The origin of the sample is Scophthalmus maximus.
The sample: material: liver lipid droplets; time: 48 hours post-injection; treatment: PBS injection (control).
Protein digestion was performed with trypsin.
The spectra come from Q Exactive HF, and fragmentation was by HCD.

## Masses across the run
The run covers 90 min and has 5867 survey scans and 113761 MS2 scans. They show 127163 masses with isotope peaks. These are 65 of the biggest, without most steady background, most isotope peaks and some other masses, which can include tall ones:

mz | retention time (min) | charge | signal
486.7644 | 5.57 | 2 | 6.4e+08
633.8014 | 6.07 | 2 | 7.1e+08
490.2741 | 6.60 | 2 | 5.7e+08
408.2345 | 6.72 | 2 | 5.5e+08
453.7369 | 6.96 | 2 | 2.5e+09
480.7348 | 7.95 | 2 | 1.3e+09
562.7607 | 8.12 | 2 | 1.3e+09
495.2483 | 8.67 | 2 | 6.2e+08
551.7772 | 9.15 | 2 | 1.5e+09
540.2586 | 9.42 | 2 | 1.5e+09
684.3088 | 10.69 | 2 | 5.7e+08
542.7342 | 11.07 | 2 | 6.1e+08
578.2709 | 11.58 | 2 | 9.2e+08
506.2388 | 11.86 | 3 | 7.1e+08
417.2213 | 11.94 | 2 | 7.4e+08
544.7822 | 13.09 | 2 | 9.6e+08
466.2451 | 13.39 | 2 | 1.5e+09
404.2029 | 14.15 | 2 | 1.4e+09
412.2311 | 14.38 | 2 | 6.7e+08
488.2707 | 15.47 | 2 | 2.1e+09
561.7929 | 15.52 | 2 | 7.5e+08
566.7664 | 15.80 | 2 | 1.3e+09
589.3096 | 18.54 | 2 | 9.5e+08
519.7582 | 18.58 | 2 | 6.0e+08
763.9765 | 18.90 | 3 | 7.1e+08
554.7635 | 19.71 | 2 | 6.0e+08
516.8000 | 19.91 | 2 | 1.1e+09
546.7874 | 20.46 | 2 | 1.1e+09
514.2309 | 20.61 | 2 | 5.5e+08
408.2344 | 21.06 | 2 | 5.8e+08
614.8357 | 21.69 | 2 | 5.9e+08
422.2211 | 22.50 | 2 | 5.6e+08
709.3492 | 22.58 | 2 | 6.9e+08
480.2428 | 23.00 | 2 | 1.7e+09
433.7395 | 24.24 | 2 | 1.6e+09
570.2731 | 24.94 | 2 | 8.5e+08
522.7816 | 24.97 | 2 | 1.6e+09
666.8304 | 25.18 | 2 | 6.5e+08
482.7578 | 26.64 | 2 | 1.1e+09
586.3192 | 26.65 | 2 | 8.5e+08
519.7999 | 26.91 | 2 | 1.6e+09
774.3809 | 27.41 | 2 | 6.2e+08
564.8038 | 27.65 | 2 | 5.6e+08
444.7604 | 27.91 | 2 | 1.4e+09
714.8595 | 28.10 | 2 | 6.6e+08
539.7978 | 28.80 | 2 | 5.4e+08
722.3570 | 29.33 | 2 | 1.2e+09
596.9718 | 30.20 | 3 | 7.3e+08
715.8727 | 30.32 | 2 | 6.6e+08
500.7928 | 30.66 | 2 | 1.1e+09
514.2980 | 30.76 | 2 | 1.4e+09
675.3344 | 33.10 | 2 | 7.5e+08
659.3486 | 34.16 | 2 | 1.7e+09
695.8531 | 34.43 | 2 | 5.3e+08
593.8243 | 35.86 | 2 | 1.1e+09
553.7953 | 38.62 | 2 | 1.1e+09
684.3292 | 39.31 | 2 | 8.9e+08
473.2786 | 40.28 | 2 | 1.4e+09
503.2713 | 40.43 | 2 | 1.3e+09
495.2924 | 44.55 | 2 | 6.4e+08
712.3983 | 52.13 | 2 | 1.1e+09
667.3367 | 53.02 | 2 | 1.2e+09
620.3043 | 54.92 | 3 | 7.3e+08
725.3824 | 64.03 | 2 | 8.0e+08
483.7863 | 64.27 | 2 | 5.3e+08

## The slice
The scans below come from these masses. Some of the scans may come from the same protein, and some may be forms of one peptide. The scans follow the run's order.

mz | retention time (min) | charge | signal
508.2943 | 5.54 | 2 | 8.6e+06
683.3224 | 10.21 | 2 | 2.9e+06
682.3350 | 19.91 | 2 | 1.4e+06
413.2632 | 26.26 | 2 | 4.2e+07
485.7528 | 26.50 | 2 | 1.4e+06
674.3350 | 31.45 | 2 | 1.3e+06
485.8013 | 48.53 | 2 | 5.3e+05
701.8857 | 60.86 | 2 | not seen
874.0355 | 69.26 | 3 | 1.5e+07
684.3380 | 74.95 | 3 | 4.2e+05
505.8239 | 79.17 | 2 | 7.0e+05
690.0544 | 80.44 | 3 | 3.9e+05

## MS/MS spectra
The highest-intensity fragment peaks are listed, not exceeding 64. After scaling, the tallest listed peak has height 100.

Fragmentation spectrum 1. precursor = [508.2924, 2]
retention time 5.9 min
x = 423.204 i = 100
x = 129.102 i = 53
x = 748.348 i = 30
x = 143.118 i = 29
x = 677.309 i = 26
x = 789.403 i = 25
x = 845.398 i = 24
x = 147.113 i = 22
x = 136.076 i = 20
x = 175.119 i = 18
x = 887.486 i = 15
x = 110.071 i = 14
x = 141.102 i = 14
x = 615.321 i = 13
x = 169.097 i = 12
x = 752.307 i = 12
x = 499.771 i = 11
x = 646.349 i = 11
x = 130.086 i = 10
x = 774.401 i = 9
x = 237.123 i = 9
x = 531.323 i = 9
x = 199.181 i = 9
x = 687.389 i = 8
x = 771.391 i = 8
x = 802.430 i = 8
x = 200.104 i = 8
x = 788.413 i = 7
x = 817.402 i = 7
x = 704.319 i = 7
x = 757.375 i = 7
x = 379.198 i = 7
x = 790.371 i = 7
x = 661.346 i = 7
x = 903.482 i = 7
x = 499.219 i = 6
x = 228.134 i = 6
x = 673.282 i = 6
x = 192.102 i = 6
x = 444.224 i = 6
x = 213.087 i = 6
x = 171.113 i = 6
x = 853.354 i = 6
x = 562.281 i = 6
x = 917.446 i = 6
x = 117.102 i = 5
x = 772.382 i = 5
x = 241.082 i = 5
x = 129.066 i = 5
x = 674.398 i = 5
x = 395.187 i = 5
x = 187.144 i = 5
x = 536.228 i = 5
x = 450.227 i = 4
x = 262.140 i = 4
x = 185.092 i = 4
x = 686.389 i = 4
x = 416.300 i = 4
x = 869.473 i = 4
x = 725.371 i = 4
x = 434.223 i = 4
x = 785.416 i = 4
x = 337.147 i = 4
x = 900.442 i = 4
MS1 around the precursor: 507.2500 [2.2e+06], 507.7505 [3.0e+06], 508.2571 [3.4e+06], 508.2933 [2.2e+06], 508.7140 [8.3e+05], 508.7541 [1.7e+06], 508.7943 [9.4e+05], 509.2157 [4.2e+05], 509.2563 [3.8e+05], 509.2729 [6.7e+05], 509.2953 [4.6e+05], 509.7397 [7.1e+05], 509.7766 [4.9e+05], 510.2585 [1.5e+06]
What it could be:
1. KVQEGVLDK [0.90]
Fragment matches: y1-H2O at 129.102, y1-NH3 at 130.086, y1 at 147.113, y2 at 262.140, y7-NH3 at 771.391, y7 at 788.413, b8 at 869.473, y8 at 887.486
Probable co-eluting peptide: GIPADSEQAK, charge 2, m/z 508.26; its peaks: b2 at 171.113, y5 at 562.281, y6 at 677.309, y7 at 748.348, y8 at 845.398

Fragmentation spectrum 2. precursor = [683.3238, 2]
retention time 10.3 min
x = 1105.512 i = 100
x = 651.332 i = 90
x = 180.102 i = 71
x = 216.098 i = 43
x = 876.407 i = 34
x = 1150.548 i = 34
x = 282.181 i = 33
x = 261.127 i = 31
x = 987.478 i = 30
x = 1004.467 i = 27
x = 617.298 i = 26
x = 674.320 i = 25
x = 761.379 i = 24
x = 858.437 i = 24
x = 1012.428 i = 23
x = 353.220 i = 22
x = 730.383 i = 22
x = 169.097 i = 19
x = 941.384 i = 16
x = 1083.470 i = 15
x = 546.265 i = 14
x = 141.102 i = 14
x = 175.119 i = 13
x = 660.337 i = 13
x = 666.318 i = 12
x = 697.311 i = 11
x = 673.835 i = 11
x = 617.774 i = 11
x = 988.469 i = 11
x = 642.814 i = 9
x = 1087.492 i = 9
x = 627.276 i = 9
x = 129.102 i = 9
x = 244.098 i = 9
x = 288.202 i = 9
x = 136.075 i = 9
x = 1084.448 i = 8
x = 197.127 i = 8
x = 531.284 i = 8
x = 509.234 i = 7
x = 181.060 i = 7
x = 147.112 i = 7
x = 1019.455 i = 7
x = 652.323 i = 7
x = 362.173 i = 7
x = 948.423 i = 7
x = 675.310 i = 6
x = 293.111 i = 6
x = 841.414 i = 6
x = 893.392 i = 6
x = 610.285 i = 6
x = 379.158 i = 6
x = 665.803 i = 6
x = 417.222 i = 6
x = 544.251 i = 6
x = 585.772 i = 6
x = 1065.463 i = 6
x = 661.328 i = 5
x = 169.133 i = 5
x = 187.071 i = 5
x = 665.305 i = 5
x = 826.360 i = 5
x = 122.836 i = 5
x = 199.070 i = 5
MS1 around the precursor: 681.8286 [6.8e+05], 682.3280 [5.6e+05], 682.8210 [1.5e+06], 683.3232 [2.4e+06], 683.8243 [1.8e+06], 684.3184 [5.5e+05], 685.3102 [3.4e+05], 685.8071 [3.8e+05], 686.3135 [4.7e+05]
What it could be: no reliable match

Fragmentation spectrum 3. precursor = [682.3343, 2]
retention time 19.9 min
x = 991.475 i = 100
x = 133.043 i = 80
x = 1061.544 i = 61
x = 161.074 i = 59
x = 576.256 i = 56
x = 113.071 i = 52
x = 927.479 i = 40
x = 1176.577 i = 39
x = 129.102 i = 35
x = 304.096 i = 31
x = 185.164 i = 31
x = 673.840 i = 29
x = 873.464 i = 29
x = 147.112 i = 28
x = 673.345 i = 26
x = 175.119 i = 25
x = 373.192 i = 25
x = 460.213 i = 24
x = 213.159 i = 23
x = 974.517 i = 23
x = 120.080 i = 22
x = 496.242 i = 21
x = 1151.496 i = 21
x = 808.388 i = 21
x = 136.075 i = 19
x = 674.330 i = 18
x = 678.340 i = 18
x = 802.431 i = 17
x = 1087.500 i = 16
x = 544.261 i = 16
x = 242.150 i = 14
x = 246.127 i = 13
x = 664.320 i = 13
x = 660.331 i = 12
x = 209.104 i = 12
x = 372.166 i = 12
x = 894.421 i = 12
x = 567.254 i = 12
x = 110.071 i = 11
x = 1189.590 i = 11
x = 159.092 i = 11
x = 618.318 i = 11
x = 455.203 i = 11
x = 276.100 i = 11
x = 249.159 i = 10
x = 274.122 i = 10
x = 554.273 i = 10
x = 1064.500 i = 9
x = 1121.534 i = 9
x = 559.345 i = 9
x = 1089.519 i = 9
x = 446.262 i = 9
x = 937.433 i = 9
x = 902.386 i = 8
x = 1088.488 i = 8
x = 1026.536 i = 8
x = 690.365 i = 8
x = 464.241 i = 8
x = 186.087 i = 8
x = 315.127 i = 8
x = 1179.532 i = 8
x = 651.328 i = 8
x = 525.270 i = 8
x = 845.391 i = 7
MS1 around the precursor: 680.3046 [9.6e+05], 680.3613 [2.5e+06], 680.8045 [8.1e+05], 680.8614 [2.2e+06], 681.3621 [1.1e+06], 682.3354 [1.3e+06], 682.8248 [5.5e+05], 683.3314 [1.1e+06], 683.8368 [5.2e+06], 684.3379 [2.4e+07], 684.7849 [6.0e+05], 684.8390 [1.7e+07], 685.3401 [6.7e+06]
What it could be:
1. VLC[+57.0215]PGM[+15.9949]ATLEEK [0.90]
Fragment matches: y1-H2O at 129.102, Imm-C(cam) at 133.043, y1 at 147.112, a2 at 185.164, b2 at 213.159, GM[+15.9949]A internal at 276.100, b3 at 373.192, y9-CH4SO²⁺ at 464.241, y9²⁺ at 496.242, y10-CH4SO²⁺ at 544.261, y10-H2O²⁺ at 567.254, y10²⁺ at 576.256, y6-NH3 at 673.345, y6 at 690.365, y8 at 894.421, y9-CH4SO at 927.479, y9 at 991.475, y10-CH4SO at 1087.500, y10 at 1151.496

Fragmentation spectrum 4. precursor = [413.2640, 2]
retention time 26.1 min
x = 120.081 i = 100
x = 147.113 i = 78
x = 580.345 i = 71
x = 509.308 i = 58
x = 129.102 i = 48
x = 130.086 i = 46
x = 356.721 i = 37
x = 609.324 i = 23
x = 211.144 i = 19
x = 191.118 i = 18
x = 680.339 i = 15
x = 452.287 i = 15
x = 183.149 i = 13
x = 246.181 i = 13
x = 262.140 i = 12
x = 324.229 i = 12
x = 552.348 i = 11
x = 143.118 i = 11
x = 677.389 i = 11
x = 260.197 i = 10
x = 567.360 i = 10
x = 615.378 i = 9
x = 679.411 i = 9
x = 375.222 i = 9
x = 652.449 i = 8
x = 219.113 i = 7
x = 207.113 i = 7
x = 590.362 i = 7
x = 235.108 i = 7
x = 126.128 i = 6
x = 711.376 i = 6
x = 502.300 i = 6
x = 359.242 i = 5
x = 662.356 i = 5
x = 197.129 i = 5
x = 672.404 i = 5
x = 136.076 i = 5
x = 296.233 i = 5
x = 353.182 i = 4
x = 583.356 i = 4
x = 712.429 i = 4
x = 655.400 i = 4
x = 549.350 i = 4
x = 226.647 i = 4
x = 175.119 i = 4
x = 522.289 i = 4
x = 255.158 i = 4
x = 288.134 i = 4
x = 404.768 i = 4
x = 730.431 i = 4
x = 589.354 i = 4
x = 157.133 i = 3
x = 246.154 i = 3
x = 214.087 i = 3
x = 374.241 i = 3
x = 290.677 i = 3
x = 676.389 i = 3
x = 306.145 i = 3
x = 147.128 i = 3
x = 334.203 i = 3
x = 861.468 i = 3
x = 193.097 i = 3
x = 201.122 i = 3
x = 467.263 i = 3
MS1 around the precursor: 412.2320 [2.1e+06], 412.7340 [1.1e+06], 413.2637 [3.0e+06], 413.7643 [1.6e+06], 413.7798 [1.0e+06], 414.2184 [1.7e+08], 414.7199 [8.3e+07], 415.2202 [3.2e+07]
What it could be:
1. PLLQGAVK [0.99]
Fragment matches: y1-H2O at 129.102, y1-NH3 at 130.086, y1 at 147.113, a2 at 183.149, b2 at 211.144, y2 at 246.181, a3 at 296.233, b3 at 324.229, y4 at 374.241, b4 at 452.287, y5 at 502.300, b5 at 509.308, a6 at 552.348, b6 at 580.345, y6 at 615.378, b7 at 679.411

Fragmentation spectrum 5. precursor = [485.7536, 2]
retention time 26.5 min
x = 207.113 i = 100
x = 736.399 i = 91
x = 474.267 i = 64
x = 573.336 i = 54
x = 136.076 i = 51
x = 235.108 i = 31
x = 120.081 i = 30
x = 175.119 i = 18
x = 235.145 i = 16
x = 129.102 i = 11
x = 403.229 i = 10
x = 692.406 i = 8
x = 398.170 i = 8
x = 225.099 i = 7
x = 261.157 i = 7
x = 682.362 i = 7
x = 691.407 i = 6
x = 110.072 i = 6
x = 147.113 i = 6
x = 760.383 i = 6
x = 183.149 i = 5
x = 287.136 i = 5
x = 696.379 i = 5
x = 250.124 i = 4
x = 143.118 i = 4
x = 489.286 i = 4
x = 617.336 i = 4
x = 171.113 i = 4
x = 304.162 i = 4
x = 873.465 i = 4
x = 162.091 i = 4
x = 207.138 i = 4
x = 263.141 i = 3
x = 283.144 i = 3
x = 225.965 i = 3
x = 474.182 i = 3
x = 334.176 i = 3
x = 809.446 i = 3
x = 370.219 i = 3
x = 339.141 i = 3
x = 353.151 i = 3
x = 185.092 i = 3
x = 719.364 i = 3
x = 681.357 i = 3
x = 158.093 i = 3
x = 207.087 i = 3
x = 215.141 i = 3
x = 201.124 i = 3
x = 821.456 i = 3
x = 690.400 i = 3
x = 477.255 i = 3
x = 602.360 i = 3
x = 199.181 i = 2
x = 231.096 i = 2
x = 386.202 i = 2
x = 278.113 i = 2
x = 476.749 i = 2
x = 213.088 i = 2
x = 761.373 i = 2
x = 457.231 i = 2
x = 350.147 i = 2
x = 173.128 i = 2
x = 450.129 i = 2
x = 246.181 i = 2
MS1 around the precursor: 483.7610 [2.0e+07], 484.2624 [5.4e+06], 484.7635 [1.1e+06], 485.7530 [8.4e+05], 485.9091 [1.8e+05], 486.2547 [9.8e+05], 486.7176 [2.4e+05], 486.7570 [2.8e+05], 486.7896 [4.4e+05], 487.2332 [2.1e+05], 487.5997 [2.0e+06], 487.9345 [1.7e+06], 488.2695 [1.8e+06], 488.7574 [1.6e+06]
What it could be:
1. SFYVAVER [0.99]
Fragment matches: Imm-F at 120.081, Imm-Y at 136.076, VA-CO internal at 143.118, y1-NH3 at 158.093, VA internal at 171.113, y1 at 175.119, a2 at 207.113, b2 at 235.108, YV-CO internal at 235.145, YV internal at 263.141, y2-NH3 at 287.136, y2 at 304.162, YVA internal at 334.176, y3-NH3 at 386.202, b3 at 398.170, y3 at 403.229, y4 at 474.267, p-H2O²⁺ at 476.749, p-H2O²⁺ iso1 at 477.255, y5 at 573.336, y6 at 736.399

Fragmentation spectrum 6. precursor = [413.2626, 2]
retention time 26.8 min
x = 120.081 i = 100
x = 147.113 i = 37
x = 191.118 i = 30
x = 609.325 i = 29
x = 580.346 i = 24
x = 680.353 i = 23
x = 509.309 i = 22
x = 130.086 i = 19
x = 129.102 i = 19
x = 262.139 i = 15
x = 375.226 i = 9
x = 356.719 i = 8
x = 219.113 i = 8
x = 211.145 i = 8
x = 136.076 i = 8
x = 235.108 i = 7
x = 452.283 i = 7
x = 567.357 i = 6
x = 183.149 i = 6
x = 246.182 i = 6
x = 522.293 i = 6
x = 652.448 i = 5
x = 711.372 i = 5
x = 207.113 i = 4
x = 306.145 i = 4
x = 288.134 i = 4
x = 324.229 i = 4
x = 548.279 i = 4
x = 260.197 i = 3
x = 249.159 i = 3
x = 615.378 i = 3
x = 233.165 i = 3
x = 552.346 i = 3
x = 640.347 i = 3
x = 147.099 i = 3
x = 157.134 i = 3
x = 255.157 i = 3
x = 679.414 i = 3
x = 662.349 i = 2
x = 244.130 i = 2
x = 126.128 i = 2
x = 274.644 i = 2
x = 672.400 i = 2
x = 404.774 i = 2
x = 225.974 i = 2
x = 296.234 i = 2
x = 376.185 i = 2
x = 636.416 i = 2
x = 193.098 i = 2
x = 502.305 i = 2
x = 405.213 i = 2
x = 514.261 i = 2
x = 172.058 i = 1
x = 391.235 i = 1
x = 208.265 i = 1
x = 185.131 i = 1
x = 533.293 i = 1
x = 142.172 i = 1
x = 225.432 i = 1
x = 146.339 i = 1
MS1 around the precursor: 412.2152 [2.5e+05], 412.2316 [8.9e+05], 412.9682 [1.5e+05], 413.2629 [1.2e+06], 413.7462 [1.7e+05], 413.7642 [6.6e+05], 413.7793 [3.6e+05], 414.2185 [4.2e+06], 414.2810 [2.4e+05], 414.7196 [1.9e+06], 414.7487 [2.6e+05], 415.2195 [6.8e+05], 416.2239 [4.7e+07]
The same precursor as scan 4. Recurring here: that scan's b4, b5, b6, b7, y1, y2, y5 and y6.
What it could be:
1. PLLQGAVK [0.98]
Fragment matches: y1-H2O at 129.102, y1-NH3 at 130.086, y1 at 147.113, a2 at 183.149, b2 at 211.145, y2 at 246.182, a3 at 296.234, b3 at 324.229, b4 at 452.283, y5 at 502.305, b5 at 509.309, b6 at 580.346, y6 at 615.378, b7 at 679.414

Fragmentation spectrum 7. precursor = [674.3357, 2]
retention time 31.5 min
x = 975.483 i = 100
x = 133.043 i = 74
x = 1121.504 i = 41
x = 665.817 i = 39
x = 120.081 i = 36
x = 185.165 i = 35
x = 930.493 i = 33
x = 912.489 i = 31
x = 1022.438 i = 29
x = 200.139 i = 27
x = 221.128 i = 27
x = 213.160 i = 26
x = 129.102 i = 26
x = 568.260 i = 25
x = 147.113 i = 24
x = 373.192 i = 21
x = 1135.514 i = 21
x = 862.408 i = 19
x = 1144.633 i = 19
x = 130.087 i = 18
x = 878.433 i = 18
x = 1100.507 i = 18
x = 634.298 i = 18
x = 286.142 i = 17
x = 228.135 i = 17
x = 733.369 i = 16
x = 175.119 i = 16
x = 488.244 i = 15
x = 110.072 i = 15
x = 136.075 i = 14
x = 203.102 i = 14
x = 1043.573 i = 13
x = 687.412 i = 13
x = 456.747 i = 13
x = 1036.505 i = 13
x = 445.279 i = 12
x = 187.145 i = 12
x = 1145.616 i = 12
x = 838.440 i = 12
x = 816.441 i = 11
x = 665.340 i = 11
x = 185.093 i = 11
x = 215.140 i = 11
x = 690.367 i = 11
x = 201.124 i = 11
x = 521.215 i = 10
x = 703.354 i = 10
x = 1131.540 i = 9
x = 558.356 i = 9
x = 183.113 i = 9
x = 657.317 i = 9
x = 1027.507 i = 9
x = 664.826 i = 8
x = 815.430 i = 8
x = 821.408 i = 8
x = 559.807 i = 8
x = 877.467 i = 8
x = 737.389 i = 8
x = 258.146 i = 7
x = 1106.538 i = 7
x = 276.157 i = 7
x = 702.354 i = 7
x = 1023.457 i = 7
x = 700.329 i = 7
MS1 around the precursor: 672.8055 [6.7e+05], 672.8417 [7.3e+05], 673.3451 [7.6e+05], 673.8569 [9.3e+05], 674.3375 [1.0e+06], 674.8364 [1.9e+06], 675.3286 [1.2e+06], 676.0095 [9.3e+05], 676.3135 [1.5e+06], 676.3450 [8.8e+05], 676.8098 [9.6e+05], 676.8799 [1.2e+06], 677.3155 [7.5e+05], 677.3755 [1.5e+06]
Compared with scan 3, the neutral mass is about 16.00 Da lighter. The peaks in common include scan 3's b2, b3, y1 and y6. Moved by the same mass, divided by the ion's charge: that scan's y8 to 878.433, y9 to 975.483, y9²⁺ to 488.244, y10 to 1135.514, y10²⁺ to 568.260.
What it could be:
1. VLC[+57.0215]PGMATLEEK [0.99]
Fragment matches: y1-H2O at 129.102, y1-NH3 at 130.087, Imm-C(cam) at 133.043, y1 at 147.113, a2 at 185.165, b2 at 213.160, y2-H2O at 258.146, y2 at 276.157, b3 at 373.192, y9²⁺ at 488.244, y10²⁺ at 568.260, p-NH3²⁺ at 665.817, y6 at 690.367, y7 at 821.408, y8 at 878.433, y9 at 975.483, y10 at 1135.514

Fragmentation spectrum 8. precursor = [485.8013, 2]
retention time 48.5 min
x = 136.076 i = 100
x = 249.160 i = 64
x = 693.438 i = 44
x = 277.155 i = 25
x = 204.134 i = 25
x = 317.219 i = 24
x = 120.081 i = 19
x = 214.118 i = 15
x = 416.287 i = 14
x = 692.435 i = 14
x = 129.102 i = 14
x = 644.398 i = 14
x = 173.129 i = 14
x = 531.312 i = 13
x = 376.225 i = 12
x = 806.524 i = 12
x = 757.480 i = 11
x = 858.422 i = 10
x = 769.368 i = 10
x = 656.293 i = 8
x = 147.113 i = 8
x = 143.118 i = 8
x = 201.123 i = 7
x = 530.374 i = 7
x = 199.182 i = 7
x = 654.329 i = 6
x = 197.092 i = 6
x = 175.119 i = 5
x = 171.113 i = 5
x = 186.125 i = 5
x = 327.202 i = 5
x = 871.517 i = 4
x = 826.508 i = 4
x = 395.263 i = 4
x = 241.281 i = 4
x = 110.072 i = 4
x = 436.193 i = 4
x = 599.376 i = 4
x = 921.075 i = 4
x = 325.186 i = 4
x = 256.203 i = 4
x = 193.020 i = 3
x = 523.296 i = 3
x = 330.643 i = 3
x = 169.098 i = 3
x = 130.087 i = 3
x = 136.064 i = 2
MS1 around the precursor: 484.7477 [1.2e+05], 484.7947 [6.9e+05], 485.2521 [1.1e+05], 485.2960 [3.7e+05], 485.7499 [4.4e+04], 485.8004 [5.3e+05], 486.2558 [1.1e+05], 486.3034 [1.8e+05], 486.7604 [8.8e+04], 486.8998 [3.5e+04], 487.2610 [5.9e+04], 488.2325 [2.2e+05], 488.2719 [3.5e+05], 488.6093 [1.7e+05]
What it could be:
1. VGGLGARGKR [0.50]
Fragment matches: a2 at 129.102, y1 at 175.119, a3 at 186.125, b3 at 214.118, b4 at 327.202, y6 at 644.398, y7 at 757.480, y9 at 871.517

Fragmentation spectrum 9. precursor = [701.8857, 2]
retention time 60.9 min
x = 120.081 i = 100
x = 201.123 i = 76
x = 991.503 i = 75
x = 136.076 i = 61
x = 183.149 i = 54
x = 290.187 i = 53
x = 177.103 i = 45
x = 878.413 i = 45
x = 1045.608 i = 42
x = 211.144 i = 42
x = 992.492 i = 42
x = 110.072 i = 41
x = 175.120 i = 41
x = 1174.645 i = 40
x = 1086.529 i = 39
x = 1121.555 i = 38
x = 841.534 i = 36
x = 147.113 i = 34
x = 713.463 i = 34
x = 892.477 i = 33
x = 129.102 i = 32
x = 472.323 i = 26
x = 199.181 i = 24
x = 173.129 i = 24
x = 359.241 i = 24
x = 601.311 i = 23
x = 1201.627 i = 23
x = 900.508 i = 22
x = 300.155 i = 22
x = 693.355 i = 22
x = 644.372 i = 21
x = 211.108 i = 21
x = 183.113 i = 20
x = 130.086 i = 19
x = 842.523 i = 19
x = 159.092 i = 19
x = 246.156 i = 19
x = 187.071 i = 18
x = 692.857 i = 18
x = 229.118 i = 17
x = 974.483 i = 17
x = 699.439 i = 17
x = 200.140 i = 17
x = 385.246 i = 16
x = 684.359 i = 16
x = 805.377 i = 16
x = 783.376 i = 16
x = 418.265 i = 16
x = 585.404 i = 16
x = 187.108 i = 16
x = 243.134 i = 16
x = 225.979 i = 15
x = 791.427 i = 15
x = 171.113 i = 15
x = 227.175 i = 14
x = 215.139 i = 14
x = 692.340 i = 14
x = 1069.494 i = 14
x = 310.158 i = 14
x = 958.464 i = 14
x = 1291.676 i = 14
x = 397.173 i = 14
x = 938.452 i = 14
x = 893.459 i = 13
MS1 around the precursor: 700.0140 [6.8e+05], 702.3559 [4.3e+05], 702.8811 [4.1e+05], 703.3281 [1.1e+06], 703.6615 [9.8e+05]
What it could be:
1. EVEGFQQLLLAR [0.99]
Fragment matches: Imm-F at 120.081, y1 at 175.120, a2 at 201.123, b2-H2O at 211.108, b2 at 229.118, y2 at 246.156, y3 at 359.241, b4-H2O at 397.173, y4 at 472.323, y5 at 585.404, y6 at 713.463, y7 at 841.534, y9 at 1045.608, y10 at 1174.645

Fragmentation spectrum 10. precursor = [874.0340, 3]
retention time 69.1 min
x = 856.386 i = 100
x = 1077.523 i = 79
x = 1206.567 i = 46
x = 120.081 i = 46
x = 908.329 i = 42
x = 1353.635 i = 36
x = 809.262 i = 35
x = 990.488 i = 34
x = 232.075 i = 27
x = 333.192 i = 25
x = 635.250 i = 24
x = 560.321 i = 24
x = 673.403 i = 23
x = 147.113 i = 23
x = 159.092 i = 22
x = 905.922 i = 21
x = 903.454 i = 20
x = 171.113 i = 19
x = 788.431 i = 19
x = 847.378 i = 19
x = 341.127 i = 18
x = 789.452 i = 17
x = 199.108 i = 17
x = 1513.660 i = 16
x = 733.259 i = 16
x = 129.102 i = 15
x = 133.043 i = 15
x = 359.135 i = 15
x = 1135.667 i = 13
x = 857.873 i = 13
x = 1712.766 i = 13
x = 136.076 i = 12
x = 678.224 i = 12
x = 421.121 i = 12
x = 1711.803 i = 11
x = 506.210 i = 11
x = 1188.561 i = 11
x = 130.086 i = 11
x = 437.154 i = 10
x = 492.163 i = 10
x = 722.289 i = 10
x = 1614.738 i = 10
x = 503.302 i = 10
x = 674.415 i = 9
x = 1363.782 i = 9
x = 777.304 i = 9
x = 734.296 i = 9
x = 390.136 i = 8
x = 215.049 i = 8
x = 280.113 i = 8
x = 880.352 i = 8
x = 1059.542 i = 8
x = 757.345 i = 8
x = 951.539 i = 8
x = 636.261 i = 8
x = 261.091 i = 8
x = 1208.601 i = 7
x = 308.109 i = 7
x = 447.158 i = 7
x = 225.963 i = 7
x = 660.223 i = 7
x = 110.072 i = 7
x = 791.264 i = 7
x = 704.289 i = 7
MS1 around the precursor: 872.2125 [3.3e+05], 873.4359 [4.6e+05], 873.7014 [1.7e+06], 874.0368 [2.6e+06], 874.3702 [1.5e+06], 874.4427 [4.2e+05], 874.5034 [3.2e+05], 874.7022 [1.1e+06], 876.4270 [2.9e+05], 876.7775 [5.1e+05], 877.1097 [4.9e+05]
What it could be: not identified
Part of the spectrum fits: AC[+57.0215]MEEGMVPTC[+57.0215]FESSDDLGGLWK, charge 3, m/z 873.70; its peaks: y1 at 147.113, b2 at 232.075, y2 at 333.192, y5 at 560.321, y6 at 673.403, b6 at 678.224, y7 at 788.431, b7 at 809.262, y8 at 903.454, b8 at 908.329, y9 at 990.488, y10 at 1077.523, y11 at 1206.567, y12 at 1353.635, y13 at 1513.660

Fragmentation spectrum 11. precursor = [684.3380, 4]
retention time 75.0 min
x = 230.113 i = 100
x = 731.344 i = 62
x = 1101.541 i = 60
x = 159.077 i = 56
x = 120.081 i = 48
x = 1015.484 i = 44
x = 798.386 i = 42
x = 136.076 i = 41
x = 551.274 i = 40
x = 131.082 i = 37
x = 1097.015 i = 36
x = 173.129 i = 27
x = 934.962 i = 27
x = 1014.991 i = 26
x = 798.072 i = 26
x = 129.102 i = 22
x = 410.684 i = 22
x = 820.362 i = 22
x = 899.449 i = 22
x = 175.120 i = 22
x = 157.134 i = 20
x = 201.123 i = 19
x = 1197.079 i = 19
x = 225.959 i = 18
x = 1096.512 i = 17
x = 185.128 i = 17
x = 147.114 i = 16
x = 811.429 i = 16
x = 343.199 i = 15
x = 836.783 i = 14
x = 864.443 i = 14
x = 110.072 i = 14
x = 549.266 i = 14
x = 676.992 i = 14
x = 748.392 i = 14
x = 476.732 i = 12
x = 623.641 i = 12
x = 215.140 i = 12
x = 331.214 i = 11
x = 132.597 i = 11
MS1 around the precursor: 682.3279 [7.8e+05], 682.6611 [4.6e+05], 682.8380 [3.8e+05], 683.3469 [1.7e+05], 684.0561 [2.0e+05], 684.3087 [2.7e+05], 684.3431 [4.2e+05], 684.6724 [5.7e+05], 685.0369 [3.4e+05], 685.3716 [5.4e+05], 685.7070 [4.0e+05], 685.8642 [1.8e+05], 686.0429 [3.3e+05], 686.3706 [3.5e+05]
What it could be:
1. SAALSLYC[+57.0215]AALEHFVPAIHYETDR [0.90]
Fragment matches: Imm-H at 110.072, Imm-F at 120.081, a2 at 131.082, Imm-Y at 136.076, AL-CO internal at 157.134, b2 at 159.077, LS-CO internal at 173.129, y1 at 175.120, AL internal at 185.128, LS internal at 201.123, b3 at 230.113, b4 at 343.199, y6²⁺ at 410.684, y9²⁺ at 551.274, y16³⁺ at 623.641, y17³⁺ at 676.992, y18³⁺ at 731.344, y13-H2O²⁺ at 798.386, y6 at 820.362, y15²⁺ at 899.449, y16²⁺ at 934.962, y17²⁺ at 1014.991, y17²⁺ iso1 at 1015.484, y18²⁺ at 1096.512, y18²⁺ iso1 at 1097.015, y9 at 1101.541

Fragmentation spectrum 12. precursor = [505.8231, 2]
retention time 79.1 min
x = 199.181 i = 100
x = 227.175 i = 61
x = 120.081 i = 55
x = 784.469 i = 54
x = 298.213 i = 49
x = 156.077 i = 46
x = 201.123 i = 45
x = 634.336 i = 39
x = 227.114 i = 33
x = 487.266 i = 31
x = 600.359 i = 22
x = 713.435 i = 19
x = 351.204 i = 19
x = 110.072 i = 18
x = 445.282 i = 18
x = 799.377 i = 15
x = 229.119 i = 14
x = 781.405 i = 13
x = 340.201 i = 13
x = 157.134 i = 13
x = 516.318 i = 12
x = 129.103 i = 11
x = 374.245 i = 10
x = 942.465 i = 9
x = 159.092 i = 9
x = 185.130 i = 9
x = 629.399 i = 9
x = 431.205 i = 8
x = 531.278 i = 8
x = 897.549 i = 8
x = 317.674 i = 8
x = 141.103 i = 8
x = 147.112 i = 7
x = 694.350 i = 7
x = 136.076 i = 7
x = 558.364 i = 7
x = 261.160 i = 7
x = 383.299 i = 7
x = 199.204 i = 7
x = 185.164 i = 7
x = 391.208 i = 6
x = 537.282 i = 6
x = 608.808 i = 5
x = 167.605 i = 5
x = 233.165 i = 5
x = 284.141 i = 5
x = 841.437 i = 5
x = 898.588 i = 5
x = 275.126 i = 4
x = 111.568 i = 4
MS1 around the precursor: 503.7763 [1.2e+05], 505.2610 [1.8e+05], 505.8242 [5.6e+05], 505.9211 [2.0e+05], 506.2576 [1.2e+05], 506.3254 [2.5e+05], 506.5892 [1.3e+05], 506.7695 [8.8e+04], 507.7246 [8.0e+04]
What it could be:
1. LLALIFLAH [0.99]
Fragment matches: Imm-H at 110.072, Imm-F at 120.081, y1 at 156.077, LA-CO internal at 157.134, LA internal at 185.130, a2 at 199.181, y2 at 227.114, b2 at 227.175, IF-CO internal at 233.165, IF internal at 261.160, b3 at 298.213, y3 at 340.201, LIF internal at 374.245, ALIF internal at 445.282, y4 at 487.266, y6 at 713.435, y7 at 784.469, y8 at 897.549

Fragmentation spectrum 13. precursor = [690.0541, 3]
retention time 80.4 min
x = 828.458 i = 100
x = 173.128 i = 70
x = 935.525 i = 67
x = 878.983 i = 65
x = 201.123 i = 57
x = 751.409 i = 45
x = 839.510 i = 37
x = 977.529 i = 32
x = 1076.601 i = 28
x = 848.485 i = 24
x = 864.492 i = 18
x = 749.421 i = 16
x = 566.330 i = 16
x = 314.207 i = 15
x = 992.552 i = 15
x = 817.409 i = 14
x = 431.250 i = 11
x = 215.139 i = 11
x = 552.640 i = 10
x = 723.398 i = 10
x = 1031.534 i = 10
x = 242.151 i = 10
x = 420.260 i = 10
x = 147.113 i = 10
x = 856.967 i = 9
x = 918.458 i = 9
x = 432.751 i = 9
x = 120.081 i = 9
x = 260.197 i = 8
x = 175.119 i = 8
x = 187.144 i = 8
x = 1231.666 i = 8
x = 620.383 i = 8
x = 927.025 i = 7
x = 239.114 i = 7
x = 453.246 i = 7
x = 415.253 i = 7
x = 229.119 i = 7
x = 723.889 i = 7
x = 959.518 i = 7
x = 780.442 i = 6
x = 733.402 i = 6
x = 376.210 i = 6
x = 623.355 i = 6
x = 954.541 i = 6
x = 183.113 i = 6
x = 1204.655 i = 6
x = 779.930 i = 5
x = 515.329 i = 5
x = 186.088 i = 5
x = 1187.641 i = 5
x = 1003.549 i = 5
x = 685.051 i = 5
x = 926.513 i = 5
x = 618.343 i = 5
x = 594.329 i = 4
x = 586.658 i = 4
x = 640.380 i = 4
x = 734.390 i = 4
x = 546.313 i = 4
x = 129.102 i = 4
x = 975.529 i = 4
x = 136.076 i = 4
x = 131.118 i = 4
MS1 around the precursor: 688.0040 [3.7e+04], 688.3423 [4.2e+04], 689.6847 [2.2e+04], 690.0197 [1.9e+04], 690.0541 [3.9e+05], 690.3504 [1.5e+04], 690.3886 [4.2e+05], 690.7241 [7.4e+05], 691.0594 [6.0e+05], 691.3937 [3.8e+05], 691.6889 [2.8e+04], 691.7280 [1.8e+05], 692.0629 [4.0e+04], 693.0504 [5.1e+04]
What it could be:
1. THTLLGQLQVEVENFVLK [0.99]
Fragment matches: Imm-F at 120.081, y1-H2O at 129.102, y1 at 147.113, b2 at 239.114, y2 at 260.197, b7²⁺ at 376.210, b8²⁺ at 432.751, b4 at 453.246, b10²⁺ at 546.313, b5 at 566.330, y5 at 620.383, b6 at 623.355, y12²⁺ at 723.398, b7-H2O at 733.402, b7-NH3 at 734.390, y6 at 749.421, b7 at 751.409, y7 at 848.485, b8 at 864.492, y8-H2O at 959.518, b9-NH3 at 975.529, y8 at 977.529, b9 at 992.552, y9 at 1076.601, y10-NH3 at 1187.641, y10 at 1204.655

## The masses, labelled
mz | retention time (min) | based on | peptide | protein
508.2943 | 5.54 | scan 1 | KVQEGVLDK | Golgi phosphoprotein 3 (A0A6A4SL80)
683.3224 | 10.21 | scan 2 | no label | -
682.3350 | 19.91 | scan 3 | VLC[+57.0215]PGM[+15.9949]ATLEEK | Guanine nucleotide exchange factor MSS4 (A0A6A4ST45)
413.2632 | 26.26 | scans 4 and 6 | PLLQGAVK | Extracellular calcium-sensing receptor (A0A6A4T5A6)
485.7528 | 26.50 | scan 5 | SFYVAVER | Guanine nucleotide exchange factor MSS4 (A0A6A4ST45)
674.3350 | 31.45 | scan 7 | VLC[+57.0215]PGMATLEEK | Guanine nucleotide exchange factor MSS4 (A0A6A4ST45)
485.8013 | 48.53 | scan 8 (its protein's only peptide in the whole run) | VGGLGARGKR (uncertain) | Putative collagen alpha-1(IX) chain-like (A0A2U9BM44), if the peptide is right (rests on one peptide)
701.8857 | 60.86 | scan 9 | EVEGFQQLLLAR | Vacuolar protein sorting-associated protein 52 homolog (A0A2U9CX46)
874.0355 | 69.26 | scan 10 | no label | -
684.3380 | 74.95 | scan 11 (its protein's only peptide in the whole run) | SAALSLYC[+57.0215]AALEHFVPAIHYETDR | Serine/threonine-protein kinase ULK3 (A0A6A4TE90) (rests on one peptide)
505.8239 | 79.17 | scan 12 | LLALIFLAH | Golgi phosphoprotein 3 (A0A6A4SL80)
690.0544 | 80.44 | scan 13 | THTLLGQLQVEVENFVLK | Vacuolar protein sorting-associated protein 52 homolog (A0A2U9CX46)

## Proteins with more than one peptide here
- Scans 1 and 12: 2 peptides of Golgi phosphoprotein 3 (F2P81_013415, A0A6A4SL80). These scans cover residues 356-364 and 376-384 of its 438 residues.
- Scans 3, 5 and 7: 2 peptides of Guanine nucleotide exchange factor MSS4 (F2P81_012828, A0A6A4ST45). These scans cover residues 36-47 and 139-146 of its 150 residues.
- Scans 9 and 13: 2 peptides of Vacuolar protein sorting-associated protein 52 homolog (SMAX5B_003167, A0A2U9CX46). These scans cover residues 535-552 and 588-599 of its 742 residues.